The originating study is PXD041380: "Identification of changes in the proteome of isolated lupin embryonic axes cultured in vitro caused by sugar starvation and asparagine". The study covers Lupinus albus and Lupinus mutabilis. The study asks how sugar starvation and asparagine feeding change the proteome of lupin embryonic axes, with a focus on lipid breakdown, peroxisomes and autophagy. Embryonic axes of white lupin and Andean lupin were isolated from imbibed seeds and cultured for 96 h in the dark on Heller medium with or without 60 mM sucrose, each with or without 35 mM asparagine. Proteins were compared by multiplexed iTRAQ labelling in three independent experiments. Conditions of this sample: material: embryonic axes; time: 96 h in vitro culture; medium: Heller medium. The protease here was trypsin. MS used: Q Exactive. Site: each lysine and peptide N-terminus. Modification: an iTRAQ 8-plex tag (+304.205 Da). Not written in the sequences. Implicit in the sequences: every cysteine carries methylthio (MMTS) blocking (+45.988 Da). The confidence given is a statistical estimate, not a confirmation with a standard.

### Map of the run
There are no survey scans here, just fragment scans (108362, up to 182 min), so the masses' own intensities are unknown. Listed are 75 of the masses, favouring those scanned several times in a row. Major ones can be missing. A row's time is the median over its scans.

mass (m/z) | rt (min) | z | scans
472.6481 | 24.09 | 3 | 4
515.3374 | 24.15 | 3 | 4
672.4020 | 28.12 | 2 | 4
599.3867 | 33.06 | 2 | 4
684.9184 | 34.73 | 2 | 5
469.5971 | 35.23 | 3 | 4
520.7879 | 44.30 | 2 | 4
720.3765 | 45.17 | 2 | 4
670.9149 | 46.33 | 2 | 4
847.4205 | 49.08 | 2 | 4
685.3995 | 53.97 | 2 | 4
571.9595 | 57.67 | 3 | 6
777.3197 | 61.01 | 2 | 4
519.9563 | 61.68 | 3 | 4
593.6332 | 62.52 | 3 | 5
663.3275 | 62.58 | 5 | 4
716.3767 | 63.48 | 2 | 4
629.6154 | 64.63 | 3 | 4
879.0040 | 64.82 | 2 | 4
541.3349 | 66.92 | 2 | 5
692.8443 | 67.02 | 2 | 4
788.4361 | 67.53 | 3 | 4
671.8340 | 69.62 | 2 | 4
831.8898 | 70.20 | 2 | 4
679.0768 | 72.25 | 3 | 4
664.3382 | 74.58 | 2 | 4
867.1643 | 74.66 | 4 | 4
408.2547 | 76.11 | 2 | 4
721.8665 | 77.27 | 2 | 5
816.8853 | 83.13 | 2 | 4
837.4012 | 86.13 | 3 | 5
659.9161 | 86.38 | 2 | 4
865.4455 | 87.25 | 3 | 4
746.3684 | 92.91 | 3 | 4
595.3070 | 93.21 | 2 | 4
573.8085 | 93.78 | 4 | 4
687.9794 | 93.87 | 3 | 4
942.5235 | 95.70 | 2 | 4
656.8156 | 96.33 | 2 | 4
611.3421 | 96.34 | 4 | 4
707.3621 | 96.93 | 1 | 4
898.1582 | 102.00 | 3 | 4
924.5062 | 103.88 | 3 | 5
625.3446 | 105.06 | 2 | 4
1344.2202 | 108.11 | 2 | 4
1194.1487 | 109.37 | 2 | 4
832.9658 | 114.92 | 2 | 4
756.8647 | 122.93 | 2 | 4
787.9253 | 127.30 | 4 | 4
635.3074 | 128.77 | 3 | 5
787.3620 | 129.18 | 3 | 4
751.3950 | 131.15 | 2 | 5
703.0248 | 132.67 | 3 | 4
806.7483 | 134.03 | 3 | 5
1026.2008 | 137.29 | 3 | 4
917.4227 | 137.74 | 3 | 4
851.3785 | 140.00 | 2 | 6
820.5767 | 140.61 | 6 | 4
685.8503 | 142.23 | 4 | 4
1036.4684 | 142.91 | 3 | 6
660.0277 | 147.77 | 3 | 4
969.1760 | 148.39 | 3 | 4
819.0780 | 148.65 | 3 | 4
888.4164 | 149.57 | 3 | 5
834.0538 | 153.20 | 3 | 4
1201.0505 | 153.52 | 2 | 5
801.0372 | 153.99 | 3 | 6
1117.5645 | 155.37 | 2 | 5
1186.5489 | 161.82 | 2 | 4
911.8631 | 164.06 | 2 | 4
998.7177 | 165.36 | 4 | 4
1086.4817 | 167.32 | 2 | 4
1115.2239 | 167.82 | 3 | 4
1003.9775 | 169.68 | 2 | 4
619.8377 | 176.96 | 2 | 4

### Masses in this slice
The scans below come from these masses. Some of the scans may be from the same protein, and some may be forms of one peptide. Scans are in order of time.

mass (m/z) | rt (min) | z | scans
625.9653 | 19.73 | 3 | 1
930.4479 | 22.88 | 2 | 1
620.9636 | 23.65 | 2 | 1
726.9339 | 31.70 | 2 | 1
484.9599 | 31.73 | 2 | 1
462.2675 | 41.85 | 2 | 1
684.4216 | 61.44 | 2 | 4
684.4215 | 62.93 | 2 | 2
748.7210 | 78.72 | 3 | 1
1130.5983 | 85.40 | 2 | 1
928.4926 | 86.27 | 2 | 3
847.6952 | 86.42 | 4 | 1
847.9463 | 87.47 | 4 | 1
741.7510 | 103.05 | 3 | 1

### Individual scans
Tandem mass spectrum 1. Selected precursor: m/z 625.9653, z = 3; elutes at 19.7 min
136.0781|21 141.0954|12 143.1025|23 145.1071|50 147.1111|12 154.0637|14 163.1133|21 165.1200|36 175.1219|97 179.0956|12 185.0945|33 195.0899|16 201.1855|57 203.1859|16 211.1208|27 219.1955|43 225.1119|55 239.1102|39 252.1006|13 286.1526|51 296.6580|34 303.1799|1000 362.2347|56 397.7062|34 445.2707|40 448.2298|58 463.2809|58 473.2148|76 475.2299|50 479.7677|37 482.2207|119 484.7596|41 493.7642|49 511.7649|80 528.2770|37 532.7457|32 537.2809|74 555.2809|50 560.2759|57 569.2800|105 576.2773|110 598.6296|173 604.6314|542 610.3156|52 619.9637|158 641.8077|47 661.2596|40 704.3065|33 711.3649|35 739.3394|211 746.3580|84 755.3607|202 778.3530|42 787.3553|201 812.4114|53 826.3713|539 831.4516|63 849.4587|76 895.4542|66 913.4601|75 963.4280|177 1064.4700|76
Best candidate: GTM(ox)TTTHSYTGDQR
Confidence: 0.99
Source protein: Glyceraldehyde-3-phosphate dehydrogenase (Lalb_Chr23g0265641, A0A6A5LWF9, Lupinus albus)
Peak labels: 175.1219: y1+, 303.1799: y2+, 475.2299: y4+, 576.2773: y5+, 739.3394: y6+, 826.3713: y7+, 963.4280: y8+, 482.2207: y8++, 1064.4700: y9+, 532.7457: y9++, 362.2347: b1+, 463.2809: b2+, 610.3156: b3+, 711.3649: b4+, 812.4114: b5+, 913.4601: b6+, 569.2800: b8++, 787.3553: b12++, 286.1526: y2-NH3+, 473.2148: y8-H2O++, 445.2707: b2-H2O+, 849.4587: b6-CH4SO+, 895.4542: b6-H2O+, 560.2759: b8-H2O++, 641.8077: b9-H2O++, 778.3530: b12-H2O++, 604.6314: precursor-CH4SO+++, 619.9637: precursor-H2O+++, 136.0781: imm Y

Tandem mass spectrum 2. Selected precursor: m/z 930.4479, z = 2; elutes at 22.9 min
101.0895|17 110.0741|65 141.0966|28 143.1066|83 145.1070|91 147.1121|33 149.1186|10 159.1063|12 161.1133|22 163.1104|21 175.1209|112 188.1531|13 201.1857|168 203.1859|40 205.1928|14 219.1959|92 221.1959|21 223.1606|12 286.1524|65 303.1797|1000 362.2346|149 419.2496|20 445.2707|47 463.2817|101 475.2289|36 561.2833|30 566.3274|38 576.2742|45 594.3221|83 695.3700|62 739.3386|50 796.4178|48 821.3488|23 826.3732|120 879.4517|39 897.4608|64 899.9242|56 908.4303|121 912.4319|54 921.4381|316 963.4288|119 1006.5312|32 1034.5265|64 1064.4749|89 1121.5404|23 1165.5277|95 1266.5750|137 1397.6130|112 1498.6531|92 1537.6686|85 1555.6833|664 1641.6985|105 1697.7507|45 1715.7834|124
Compared with scan 1, this peptide measures about 15.99 Da lighter. Shared peaks include scan 1's y1+, y2+, y4+, y5+, y6+, y7+, y8+ and y9+. Shifted by that mass, divided by the ion's charge: scan 1's b3+ to 594.3221, b4+ to 695.3700, b5+ to 796.4178, b6+ to 897.4608, b8++ to 561.2833.
Best candidate: GTMTTTHSYTGDQR
Confidence: 0.99
Source protein: Glyceraldehyde-3-phosphate dehydrogenase (Lalb_Chr23g0265641, A0A6A5LWF9, Lupinus albus)
Peak labels: 175.1209: y1+, 303.1797: y2+, 475.2289: y4+, 576.2742: y5+, 739.3386: y6+, 826.3732: y7+, 963.4288: y8+, 1064.4749: y9+, 1165.5277: y10+, 1266.5750: y11+, 1397.6130: y12+, 1498.6531: y13+, 362.2346: b1+, 463.2817: b2+, 594.3221: b3+, 695.3700: b4+, 796.4178: b5+, 897.4608: b6+, 1034.5265: b7+, 561.2833: b8++, 286.1524: y2-NH3+, 445.2707: b2-H2O+, 879.4517: b6-H2O+, 566.3274: a3+, 1006.5312: a7+, 921.4381: precursor-H2O++

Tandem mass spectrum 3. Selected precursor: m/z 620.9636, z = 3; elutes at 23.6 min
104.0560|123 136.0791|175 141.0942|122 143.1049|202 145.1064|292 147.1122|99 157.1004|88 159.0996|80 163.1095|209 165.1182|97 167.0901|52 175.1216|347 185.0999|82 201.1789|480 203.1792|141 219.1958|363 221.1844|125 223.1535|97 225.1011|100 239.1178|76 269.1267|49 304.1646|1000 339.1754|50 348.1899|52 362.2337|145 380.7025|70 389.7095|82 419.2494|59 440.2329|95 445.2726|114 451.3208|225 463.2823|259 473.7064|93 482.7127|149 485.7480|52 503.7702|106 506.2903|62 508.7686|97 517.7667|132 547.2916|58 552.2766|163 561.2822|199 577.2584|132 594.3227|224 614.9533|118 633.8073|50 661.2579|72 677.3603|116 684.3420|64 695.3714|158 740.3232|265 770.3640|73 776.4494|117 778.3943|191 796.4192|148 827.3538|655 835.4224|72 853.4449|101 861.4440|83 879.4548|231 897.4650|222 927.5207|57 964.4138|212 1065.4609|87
Against scan 2, this peptide measures about 0.99 Da heavier. Recurring here: that scan's b1+, b2+, b3+, b4+, b5+, b6+, b8++ and y1+. Moved by the same mass: that scan's y2+ to 304.1646, y5+ to 577.2584, y6+ to 740.3232, y7+ to 827.3538, y8+ to 964.4138.
Best candidate: GTMTTTHSYTGDQ(deam)R
Confidence: 0.99
Source protein: Glyceraldehyde-3-phosphate dehydrogenase (Lalb_Chr23g0265641, A0A6A5LWF9, Lupinus albus)
Peak labels: 175.1216: y1+, 304.1646: y2+, 577.2584: y5+, 740.3232: y6+, 827.3538: y7+, 964.4138: y8+, 482.7127: y8++, 1065.4609: y9+, 362.2337: b1+, 463.2823: b2+, 594.3227: b3+, 695.3714: b4+, 796.4192: b5+, 897.4650: b6+, 517.7667: b7++, 561.2822: b8++, 473.7064: y8-H2O++, 445.2726: b2-H2O+, 677.3603: b4-H2O+, 879.4548: b6-H2O+, 552.2766: b8-H2O++, 633.8073: b9-H2O++, 770.3640: b12-H2O++, 614.9533: precursor-H2O+++

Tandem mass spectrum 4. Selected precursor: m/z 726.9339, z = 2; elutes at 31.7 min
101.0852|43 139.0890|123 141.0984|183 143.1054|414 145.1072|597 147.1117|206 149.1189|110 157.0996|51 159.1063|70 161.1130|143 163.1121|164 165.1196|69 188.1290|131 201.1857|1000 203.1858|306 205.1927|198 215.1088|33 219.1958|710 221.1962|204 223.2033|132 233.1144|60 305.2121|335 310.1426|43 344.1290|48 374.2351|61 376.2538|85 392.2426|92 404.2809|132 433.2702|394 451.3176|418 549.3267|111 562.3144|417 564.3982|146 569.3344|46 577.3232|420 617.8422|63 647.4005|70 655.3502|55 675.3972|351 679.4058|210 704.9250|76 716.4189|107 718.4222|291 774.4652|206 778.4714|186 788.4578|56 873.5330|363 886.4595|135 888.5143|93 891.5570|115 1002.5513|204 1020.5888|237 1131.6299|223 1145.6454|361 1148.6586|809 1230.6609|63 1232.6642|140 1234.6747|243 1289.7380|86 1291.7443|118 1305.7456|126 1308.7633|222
Best candidate: QEIVNNK
Confidence: 0.99
Source protein: Putative RNA recognition motif domain-containing protein (Lalb_Chr11g0066611, A0A6A4PR64, Lupinus albus)
Peak labels: 451.3176: y1+, 679.4058: y3+, 778.4714: y4+, 891.5570: y5+, 1020.5888: y6+, 433.2702: b1+, 562.3144: b2+, 675.3972: b3+, 774.4652: b4+, 888.5143: b5+, 1002.5513: b6+, 647.4005: a3+, 718.4222: precursor-NH3++, 305.2121: cleaved tag

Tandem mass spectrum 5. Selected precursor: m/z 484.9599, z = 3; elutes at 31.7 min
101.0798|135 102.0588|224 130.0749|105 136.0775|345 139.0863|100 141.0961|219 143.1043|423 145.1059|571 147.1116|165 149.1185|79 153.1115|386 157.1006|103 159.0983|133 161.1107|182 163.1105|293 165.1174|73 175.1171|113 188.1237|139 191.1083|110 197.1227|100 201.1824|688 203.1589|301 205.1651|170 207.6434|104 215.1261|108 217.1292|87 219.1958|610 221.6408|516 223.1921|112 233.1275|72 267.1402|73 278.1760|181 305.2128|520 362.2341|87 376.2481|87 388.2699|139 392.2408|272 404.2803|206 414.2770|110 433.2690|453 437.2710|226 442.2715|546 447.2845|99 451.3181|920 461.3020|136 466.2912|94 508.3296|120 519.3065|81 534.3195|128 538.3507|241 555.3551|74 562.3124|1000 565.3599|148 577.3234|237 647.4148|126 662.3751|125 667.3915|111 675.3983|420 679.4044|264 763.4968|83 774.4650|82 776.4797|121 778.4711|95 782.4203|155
The same neutral mass as scan 4, in a different charge state and at about the same time. Shared peaks include that scan's b1+, b2+, b3+, b4+, y1+, y3+ and y4+.
Best candidate: QEIVNNK
Confidence: 0.99
Source protein: Putative RNA recognition motif domain-containing protein (Lalb_Chr11g0066611, A0A6A4PR64, Lupinus albus)
Peak labels: 451.3181: y1+, 565.3599: y2+, 679.4044: y3+, 778.4711: y4+, 433.2690: b1+, 562.3124: b2+, 675.3983: b3+, 774.4650: b4+, 662.3751: y3-NH3+, 534.3195: a2+, 305.2128: cleaved tag

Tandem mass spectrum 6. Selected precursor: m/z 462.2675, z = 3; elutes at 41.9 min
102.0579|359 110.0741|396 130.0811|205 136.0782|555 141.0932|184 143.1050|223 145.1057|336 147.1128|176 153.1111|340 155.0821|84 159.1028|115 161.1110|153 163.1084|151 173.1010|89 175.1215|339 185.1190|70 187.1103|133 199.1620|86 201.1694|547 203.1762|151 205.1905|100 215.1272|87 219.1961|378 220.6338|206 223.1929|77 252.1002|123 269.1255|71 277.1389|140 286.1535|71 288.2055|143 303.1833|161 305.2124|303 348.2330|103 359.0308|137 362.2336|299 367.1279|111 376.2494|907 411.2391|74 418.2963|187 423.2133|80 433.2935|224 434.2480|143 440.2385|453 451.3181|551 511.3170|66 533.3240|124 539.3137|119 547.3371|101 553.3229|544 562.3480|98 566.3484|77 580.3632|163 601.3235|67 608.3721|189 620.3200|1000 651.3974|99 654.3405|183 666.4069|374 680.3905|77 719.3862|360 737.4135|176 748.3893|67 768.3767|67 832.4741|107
Best candidate: AEDVLLHQR
Confidence: 0.99
Source protein: non-specific serine/threonine protein kinase (Lalb_Chr19g0130331, A0A6A4NFS9, Lupinus albus)
Peak labels: 175.1215: y1+, 303.1833: y2+, 440.2385: y3+, 553.3229: y4+, 666.4069: y5+, 376.2494: b1+, 620.3200: b3+, 719.3862: b4+, 832.4741: b5+, 286.1535: y2-NH3+, 423.2133: y3-NH3+, 110.0741: imm H, 305.2124: cleaved tag

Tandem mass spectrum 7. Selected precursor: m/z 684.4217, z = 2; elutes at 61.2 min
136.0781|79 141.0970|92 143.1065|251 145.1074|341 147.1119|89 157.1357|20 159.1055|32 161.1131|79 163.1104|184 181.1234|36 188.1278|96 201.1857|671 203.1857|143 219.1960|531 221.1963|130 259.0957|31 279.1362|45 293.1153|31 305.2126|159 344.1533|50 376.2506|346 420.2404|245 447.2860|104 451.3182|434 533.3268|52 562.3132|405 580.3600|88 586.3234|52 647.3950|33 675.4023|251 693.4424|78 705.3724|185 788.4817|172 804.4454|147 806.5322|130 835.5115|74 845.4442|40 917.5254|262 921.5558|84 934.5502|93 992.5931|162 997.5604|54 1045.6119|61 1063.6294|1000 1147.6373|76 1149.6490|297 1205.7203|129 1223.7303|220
Best candidate: AADLLEK
Confidence: 0.95
Source protein: aldehyde dehydrogenase (NAD(+)) (Lalb_Chr16g0382311, A0A6A4P671, Lupinus albus)
Peak labels: 451.3182: y1+, 580.3600: y2+, 693.4424: y3+, 806.5322: y4+, 921.5558: y5+, 992.5931: y6+, 376.2506: b1+, 447.2860: b2+, 562.3132: b3+, 675.4023: b4+, 788.4817: b5+, 917.5254: b6+, 305.2126: cleaved tag

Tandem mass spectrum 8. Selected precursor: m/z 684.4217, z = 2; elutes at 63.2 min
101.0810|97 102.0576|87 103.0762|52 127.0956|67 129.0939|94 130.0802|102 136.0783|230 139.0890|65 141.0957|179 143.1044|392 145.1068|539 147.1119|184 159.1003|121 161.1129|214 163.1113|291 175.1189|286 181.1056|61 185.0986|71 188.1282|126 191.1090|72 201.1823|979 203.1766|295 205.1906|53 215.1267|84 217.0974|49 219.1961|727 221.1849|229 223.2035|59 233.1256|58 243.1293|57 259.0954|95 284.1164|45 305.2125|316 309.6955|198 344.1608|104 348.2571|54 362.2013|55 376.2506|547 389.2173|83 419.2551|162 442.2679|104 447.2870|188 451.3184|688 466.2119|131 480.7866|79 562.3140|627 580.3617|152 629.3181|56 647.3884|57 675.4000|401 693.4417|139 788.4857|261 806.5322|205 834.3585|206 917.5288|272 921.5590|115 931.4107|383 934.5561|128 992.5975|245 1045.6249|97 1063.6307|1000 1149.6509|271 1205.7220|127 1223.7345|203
Same precursor as scan 7, but 2 min later. The peaks in common include scan 7's b5+, b6+, y1+, y2+, y3+, y4+, y5+ and y6+.
Best candidate: AADLLEK
Confidence: 0.95
Source protein: aldehyde dehydrogenase (NAD(+)) (Lalb_Chr16g0382311, A0A6A4P671, Lupinus albus)
Peak labels: 451.3184: y1+, 580.3617: y2+, 693.4417: y3+, 806.5322: y4+, 921.5590: y5+, 992.5975: y6+, 376.2506: b1+, 447.2870: b2+, 562.3140: b3+, 675.4000: b4+, 788.4857: b5+, 917.5288: b6+, 348.2571: a1+, 305.2125: cleaved tag

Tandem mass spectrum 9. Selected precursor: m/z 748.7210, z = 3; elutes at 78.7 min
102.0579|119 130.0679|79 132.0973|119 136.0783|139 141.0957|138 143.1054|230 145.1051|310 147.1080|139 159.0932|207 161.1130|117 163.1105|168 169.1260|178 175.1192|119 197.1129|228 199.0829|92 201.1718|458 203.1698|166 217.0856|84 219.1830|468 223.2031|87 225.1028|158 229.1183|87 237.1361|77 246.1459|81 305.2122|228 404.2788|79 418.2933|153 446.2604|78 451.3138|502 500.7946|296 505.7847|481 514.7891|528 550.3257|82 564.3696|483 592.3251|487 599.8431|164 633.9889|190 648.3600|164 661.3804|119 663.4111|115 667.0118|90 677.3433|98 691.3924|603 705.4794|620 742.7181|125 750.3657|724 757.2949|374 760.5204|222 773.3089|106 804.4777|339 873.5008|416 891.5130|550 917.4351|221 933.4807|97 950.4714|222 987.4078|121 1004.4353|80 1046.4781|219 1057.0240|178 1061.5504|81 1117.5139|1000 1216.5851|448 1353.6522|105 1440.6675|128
Best candidate: TGEVISHVAEGDREDVNL
Confidence: 0.99
Source protein: aldehyde dehydrogenase (NAD(+)) (Lalb_Chr16g0382311, A0A6A4P671, Lupinus albus)
Peak labels: 246.1459: y2+, 917.4351: y8+, 1046.4781: y9+, 1117.5139: y10+, 1216.5851: y11+, 1353.6522: y12+, 1440.6675: y13+, 592.3251: b3+, 691.3924: b4+, 804.4777: b5+, 891.5130: b6+, 514.7891: b7++, 599.8431: b9++, 950.4714: b15++, 1057.0240: b17++, 229.1183: y2-NH3+, 873.5008: b6-H2O+, 505.7847: b7-H2O++, 742.7181: precursor-H2O+++, 237.1361: int. HV, 305.2122: cleaved tag

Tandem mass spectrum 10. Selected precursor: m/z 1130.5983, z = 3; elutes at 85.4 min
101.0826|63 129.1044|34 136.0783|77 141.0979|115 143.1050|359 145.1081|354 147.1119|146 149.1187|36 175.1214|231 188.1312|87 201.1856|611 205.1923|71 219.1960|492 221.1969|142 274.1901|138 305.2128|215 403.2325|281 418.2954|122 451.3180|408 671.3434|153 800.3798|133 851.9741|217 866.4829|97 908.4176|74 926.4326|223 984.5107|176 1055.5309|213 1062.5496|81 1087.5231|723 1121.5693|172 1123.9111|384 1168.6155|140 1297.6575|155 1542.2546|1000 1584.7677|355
Best candidate: HNDELAALESWDSGKPYEQSAK with an M+2 precursor
Confidence: 0.90
Source protein: aldehyde dehydrogenase (NAD(+)) (Lalb_Chr16g0382311, A0A6A4P671, Lupinus albus)
Peak labels: 451.3180: y1+, 866.4829: y5+, 851.9741: y10++, 671.3434: b3+, 800.3798: b4+, 984.5107: b6+, 1055.5309: b7+, 1168.6155: b8+, 1297.6575: b9+, 1123.9111: precursor-H2O+++, 136.0783: imm Y, 305.2128: cleaved tag

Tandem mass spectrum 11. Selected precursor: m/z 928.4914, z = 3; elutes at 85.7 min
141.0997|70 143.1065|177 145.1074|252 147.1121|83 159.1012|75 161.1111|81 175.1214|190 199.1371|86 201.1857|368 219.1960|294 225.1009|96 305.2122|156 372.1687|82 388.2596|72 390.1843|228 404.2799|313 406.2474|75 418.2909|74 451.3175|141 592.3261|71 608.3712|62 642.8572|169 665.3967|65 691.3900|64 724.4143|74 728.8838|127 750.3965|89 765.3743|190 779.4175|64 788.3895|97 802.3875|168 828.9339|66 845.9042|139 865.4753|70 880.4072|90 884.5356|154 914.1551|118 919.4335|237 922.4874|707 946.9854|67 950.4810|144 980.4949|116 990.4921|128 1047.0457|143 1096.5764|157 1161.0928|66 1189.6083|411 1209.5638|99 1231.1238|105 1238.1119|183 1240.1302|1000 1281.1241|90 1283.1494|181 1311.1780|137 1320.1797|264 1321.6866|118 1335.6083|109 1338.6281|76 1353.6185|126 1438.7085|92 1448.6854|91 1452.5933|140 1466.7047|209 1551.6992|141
Compared with scan 9, this peptide measures about 539.31 Da heavier. The peaks in common include that scan's b3+, b4+ and b15++.
Best candidate: TGEVISHVAEGDREDVNLAVAAAR
Confidence: 0.99
Source protein: aldehyde dehydrogenase (NAD(+)) (Lalb_Chr16g0382311, A0A6A4P671, Lupinus albus)
Peak labels: 175.1214: y1+, 159.1012: y3++, 884.5356: y9+, 642.8572: y12++, 728.8838: y14++, 828.9339: y16++, 946.9854: y18++, 990.4921: y19++, 1047.0457: y20++, 1096.5764: y21++, 1161.0928: y22++, 1189.6083: y23++, 592.3261: b3+, 691.3900: b4+, 750.3965: b12++, 950.4810: b15++, 922.4874: precursor-H2O+++, 305.2122: cleaved tag

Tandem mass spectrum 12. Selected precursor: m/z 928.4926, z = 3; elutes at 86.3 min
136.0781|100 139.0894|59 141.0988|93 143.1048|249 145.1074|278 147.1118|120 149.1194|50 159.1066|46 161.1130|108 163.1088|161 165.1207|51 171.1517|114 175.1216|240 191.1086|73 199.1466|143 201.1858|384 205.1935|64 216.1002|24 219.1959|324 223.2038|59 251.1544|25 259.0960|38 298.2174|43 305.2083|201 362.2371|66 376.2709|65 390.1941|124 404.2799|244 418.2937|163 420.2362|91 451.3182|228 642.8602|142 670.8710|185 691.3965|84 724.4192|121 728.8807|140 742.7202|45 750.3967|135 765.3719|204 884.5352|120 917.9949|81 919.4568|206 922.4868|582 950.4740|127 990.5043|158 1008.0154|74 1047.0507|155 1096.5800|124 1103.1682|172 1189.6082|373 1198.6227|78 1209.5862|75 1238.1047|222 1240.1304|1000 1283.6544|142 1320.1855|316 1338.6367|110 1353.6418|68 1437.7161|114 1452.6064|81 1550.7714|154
Same precursor as scan 11. Shared peaks include scan 11's y1+, y9+, y12++, y14++, y19++, y20++, y21++ and y23++.
Best candidate: TGEVISHVAEGDREDVNLAVAAAR
Confidence: 0.90
Source protein: aldehyde dehydrogenase (NAD(+)) (Lalb_Chr16g0382311, A0A6A4P671, Lupinus albus)
Peak labels: 175.1216: y1+, 884.5352: y9+, 642.8602: y12++, 728.8807: y14++, 990.5043: y19++, 1047.0507: y20++, 1096.5800: y21++, 1189.6082: y23++, 691.3965: b4+, 750.3967: b12++, 950.4740: b15++, 1198.6227: b20++, 922.4868: precursor-H2O+++

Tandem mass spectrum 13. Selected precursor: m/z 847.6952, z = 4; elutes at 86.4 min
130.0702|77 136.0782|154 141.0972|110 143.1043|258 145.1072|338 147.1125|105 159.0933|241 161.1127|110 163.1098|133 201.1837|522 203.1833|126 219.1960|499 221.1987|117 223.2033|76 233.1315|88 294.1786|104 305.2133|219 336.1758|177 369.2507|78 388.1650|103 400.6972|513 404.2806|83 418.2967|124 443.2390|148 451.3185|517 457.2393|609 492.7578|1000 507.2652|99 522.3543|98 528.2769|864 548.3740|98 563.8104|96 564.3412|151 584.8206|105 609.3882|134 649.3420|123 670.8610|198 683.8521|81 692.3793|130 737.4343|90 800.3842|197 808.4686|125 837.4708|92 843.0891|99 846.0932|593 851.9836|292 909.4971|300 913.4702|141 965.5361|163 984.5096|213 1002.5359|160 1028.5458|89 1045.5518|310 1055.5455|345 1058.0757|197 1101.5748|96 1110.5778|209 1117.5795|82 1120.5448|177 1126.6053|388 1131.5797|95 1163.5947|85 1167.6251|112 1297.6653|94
Best candidate: HNDELAALESWDSGKPYEQSAK
Confidence: 0.99
Source protein: aldehyde dehydrogenase (NAD(+)) (Lalb_Chr16g0382311, A0A6A4P671, Lupinus albus)
Peak labels: 451.3185: y1+, 522.3543: y2+, 609.3882: y3+, 1126.6053: y7+, 563.8104: y7++, 808.4686: y9++, 851.9836: y10++, 909.4971: y11++, 1002.5359: y12++, 1110.5778: y14++, 336.1758: b3++, 800.3842: b4+, 400.6972: b4++, 913.4702: b5+, 457.2393: b5++, 984.5096: b6+, 492.7578: b6++, 1055.5455: b7+, 528.2769: b7++, 584.8206: b8++, 1297.6653: b9+, 649.3420: b9++, 1131.5797: b15++, 1101.5748: y14-H2O++, 683.8521: b10-H2O++, 369.2507: int. LAAL, 136.0782: imm Y, 159.0933: imm W, 305.2133: cleaved tag

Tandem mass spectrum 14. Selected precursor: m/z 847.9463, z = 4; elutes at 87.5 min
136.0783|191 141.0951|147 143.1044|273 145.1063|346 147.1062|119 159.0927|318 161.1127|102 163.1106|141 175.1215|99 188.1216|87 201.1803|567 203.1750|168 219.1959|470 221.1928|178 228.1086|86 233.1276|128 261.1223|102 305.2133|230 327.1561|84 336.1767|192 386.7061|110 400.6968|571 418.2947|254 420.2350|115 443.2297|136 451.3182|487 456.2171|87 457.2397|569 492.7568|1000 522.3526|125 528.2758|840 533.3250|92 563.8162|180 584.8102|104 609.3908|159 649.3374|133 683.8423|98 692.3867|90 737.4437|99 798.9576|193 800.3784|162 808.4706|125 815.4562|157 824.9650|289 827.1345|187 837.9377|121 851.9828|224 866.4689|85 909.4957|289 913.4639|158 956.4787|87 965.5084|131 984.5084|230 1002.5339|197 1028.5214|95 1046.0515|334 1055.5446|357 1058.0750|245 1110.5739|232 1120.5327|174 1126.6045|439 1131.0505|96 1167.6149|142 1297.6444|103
Best candidate: HNDELAALESWDSGKPYEQSAK with an M+1 precursor
Confidence: 0.99
Source protein: aldehyde dehydrogenase (NAD(+)) (Lalb_Chr16g0382311, A0A6A4P671, Lupinus albus)
Peak labels: 451.3182: y1+, 522.3526: y2+, 609.3908: y3+, 737.4437: y4+, 1126.6045: y7+, 563.8162: y7++, 808.4706: y9++, 851.9828: y10++, 909.4957: y11++, 1002.5339: y12++, 1046.0515: y13++, 1110.5739: y14++, 336.1767: b3++, 800.3784: b4+, 400.6968: b4++, 913.4639: b5+, 457.2397: b5++, 984.5084: b6+, 492.7568: b6++, 1055.5446: b7+, 528.2758: b7++, 584.8102: b8++, 649.3374: b9++, 683.8423: b10-H2O++, 233.1276: int. PY-CO, 261.1223: int. PY, 692.3867: int. DSGK, 136.0783: imm Y, 159.0927: imm W, 305.2133: cleaved tag

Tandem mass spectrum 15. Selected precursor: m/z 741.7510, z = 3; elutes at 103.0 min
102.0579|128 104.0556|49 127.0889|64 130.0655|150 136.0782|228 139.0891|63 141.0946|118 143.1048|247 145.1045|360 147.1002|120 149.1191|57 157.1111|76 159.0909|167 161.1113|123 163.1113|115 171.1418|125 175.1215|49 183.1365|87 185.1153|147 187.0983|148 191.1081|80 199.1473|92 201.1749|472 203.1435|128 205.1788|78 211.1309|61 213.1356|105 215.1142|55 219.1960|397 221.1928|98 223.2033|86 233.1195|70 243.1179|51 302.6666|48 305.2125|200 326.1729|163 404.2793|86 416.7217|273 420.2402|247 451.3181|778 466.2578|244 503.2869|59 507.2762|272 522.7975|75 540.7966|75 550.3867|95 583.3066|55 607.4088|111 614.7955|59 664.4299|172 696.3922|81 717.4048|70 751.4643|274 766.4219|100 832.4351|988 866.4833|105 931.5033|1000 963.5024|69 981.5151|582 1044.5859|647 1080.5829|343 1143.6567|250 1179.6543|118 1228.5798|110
Best candidate: DSPLDVIVVN(deam)DSGGVK
Confidence: 0.99
Source protein: Glyceraldehyde-3-phosphate dehydrogenase (Lalb_Chr23g0265641, A0A6A5LWF9, Lupinus albus)
Peak labels: 451.3181: y1+, 550.3867: y2+, 607.4088: y3+, 664.4299: y4+, 751.4643: y5+, 866.4833: y6+, 981.5151: y7+, 1080.5829: y8+, 540.7966: y8++, 1179.6543: y9+, 420.2402: b1+, 507.2762: b2+, 717.4048: b4+, 832.4351: b5+, 931.5033: b6+, 1044.5859: b7+, 1143.6567: b8+, 963.5024: y7-H2O+, 326.1729: int. PLD, 305.2125: cleaved tag

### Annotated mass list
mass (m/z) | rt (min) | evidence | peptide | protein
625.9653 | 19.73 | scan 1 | GTM(ox)TTTHSYTGDQR | Glyceraldehyde-3-phosphate dehydrogenase (A0A6A5LWF9)
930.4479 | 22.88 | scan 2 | GTMTTTHSYTGDQR | Glyceraldehyde-3-phosphate dehydrogenase (A0A6A5LWF9)
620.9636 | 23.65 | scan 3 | GTMTTTHSYTGDQ(deam)R | Glyceraldehyde-3-phosphate dehydrogenase (A0A6A5LWF9)
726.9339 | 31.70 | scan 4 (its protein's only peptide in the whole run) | QEIVNNK | Putative RNA recognition motif domain-containing protein (A0A6A4PR64) (rests on one peptide)
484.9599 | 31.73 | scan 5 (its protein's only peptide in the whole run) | QEIVNNK | Putative RNA recognition motif domain-containing protein (A0A6A4PR64) (rests on one peptide)
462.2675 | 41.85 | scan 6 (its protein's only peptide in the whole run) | AEDVLLHQR | non-specific serine/threonine protein kinase (A0A6A4NFS9) (rests on one peptide)
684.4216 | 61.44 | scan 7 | AADLLEK | aldehyde dehydrogenase (NAD(+)) (A0A6A4P671)
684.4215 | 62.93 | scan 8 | AADLLEK | aldehyde dehydrogenase (NAD(+)) (A0A6A4P671)
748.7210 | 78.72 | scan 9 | TGEVISHVAEGDREDVNL | aldehyde dehydrogenase (NAD(+)) (A0A6A4P671)
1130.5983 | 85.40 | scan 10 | HNDELAALESWDSGKPYEQSAK with an M+2 precursor | aldehyde dehydrogenase (NAD(+)) (A0A6A4P671)
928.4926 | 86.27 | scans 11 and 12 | TGEVISHVAEGDREDVNLAVAAAR | aldehyde dehydrogenase (NAD(+)) (A0A6A4P671)
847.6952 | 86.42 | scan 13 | HNDELAALESWDSGKPYEQSAK | aldehyde dehydrogenase (NAD(+)) (A0A6A4P671)
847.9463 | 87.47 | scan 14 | HNDELAALESWDSGKPYEQSAK with an M+1 precursor | aldehyde dehydrogenase (NAD(+)) (A0A6A4P671)
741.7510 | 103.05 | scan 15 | DSPLDVIVVN(deam)DSGGVK | Glyceraldehyde-3-phosphate dehydrogenase (A0A6A5LWF9)

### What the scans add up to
- Scans 1, 2, 3 and 15: 2 peptides of Glyceraldehyde-3-phosphate dehydrogenase (Lalb_Chr23g0265641, A0A6A5LWF9, Lupinus albus). These scans cover residues 109-124 and 260-273 of its 451 residues.
- Scans 7, 8, 9, 10, 11, 12, 13 and 14: 4 peptides of aldehyde dehydrogenase (NAD(+)) (Lalb_Chr16g0382311, A0A6A4P671, Lupinus albus). These scans cover residues 82-105 and 128-156 of its 538 residues.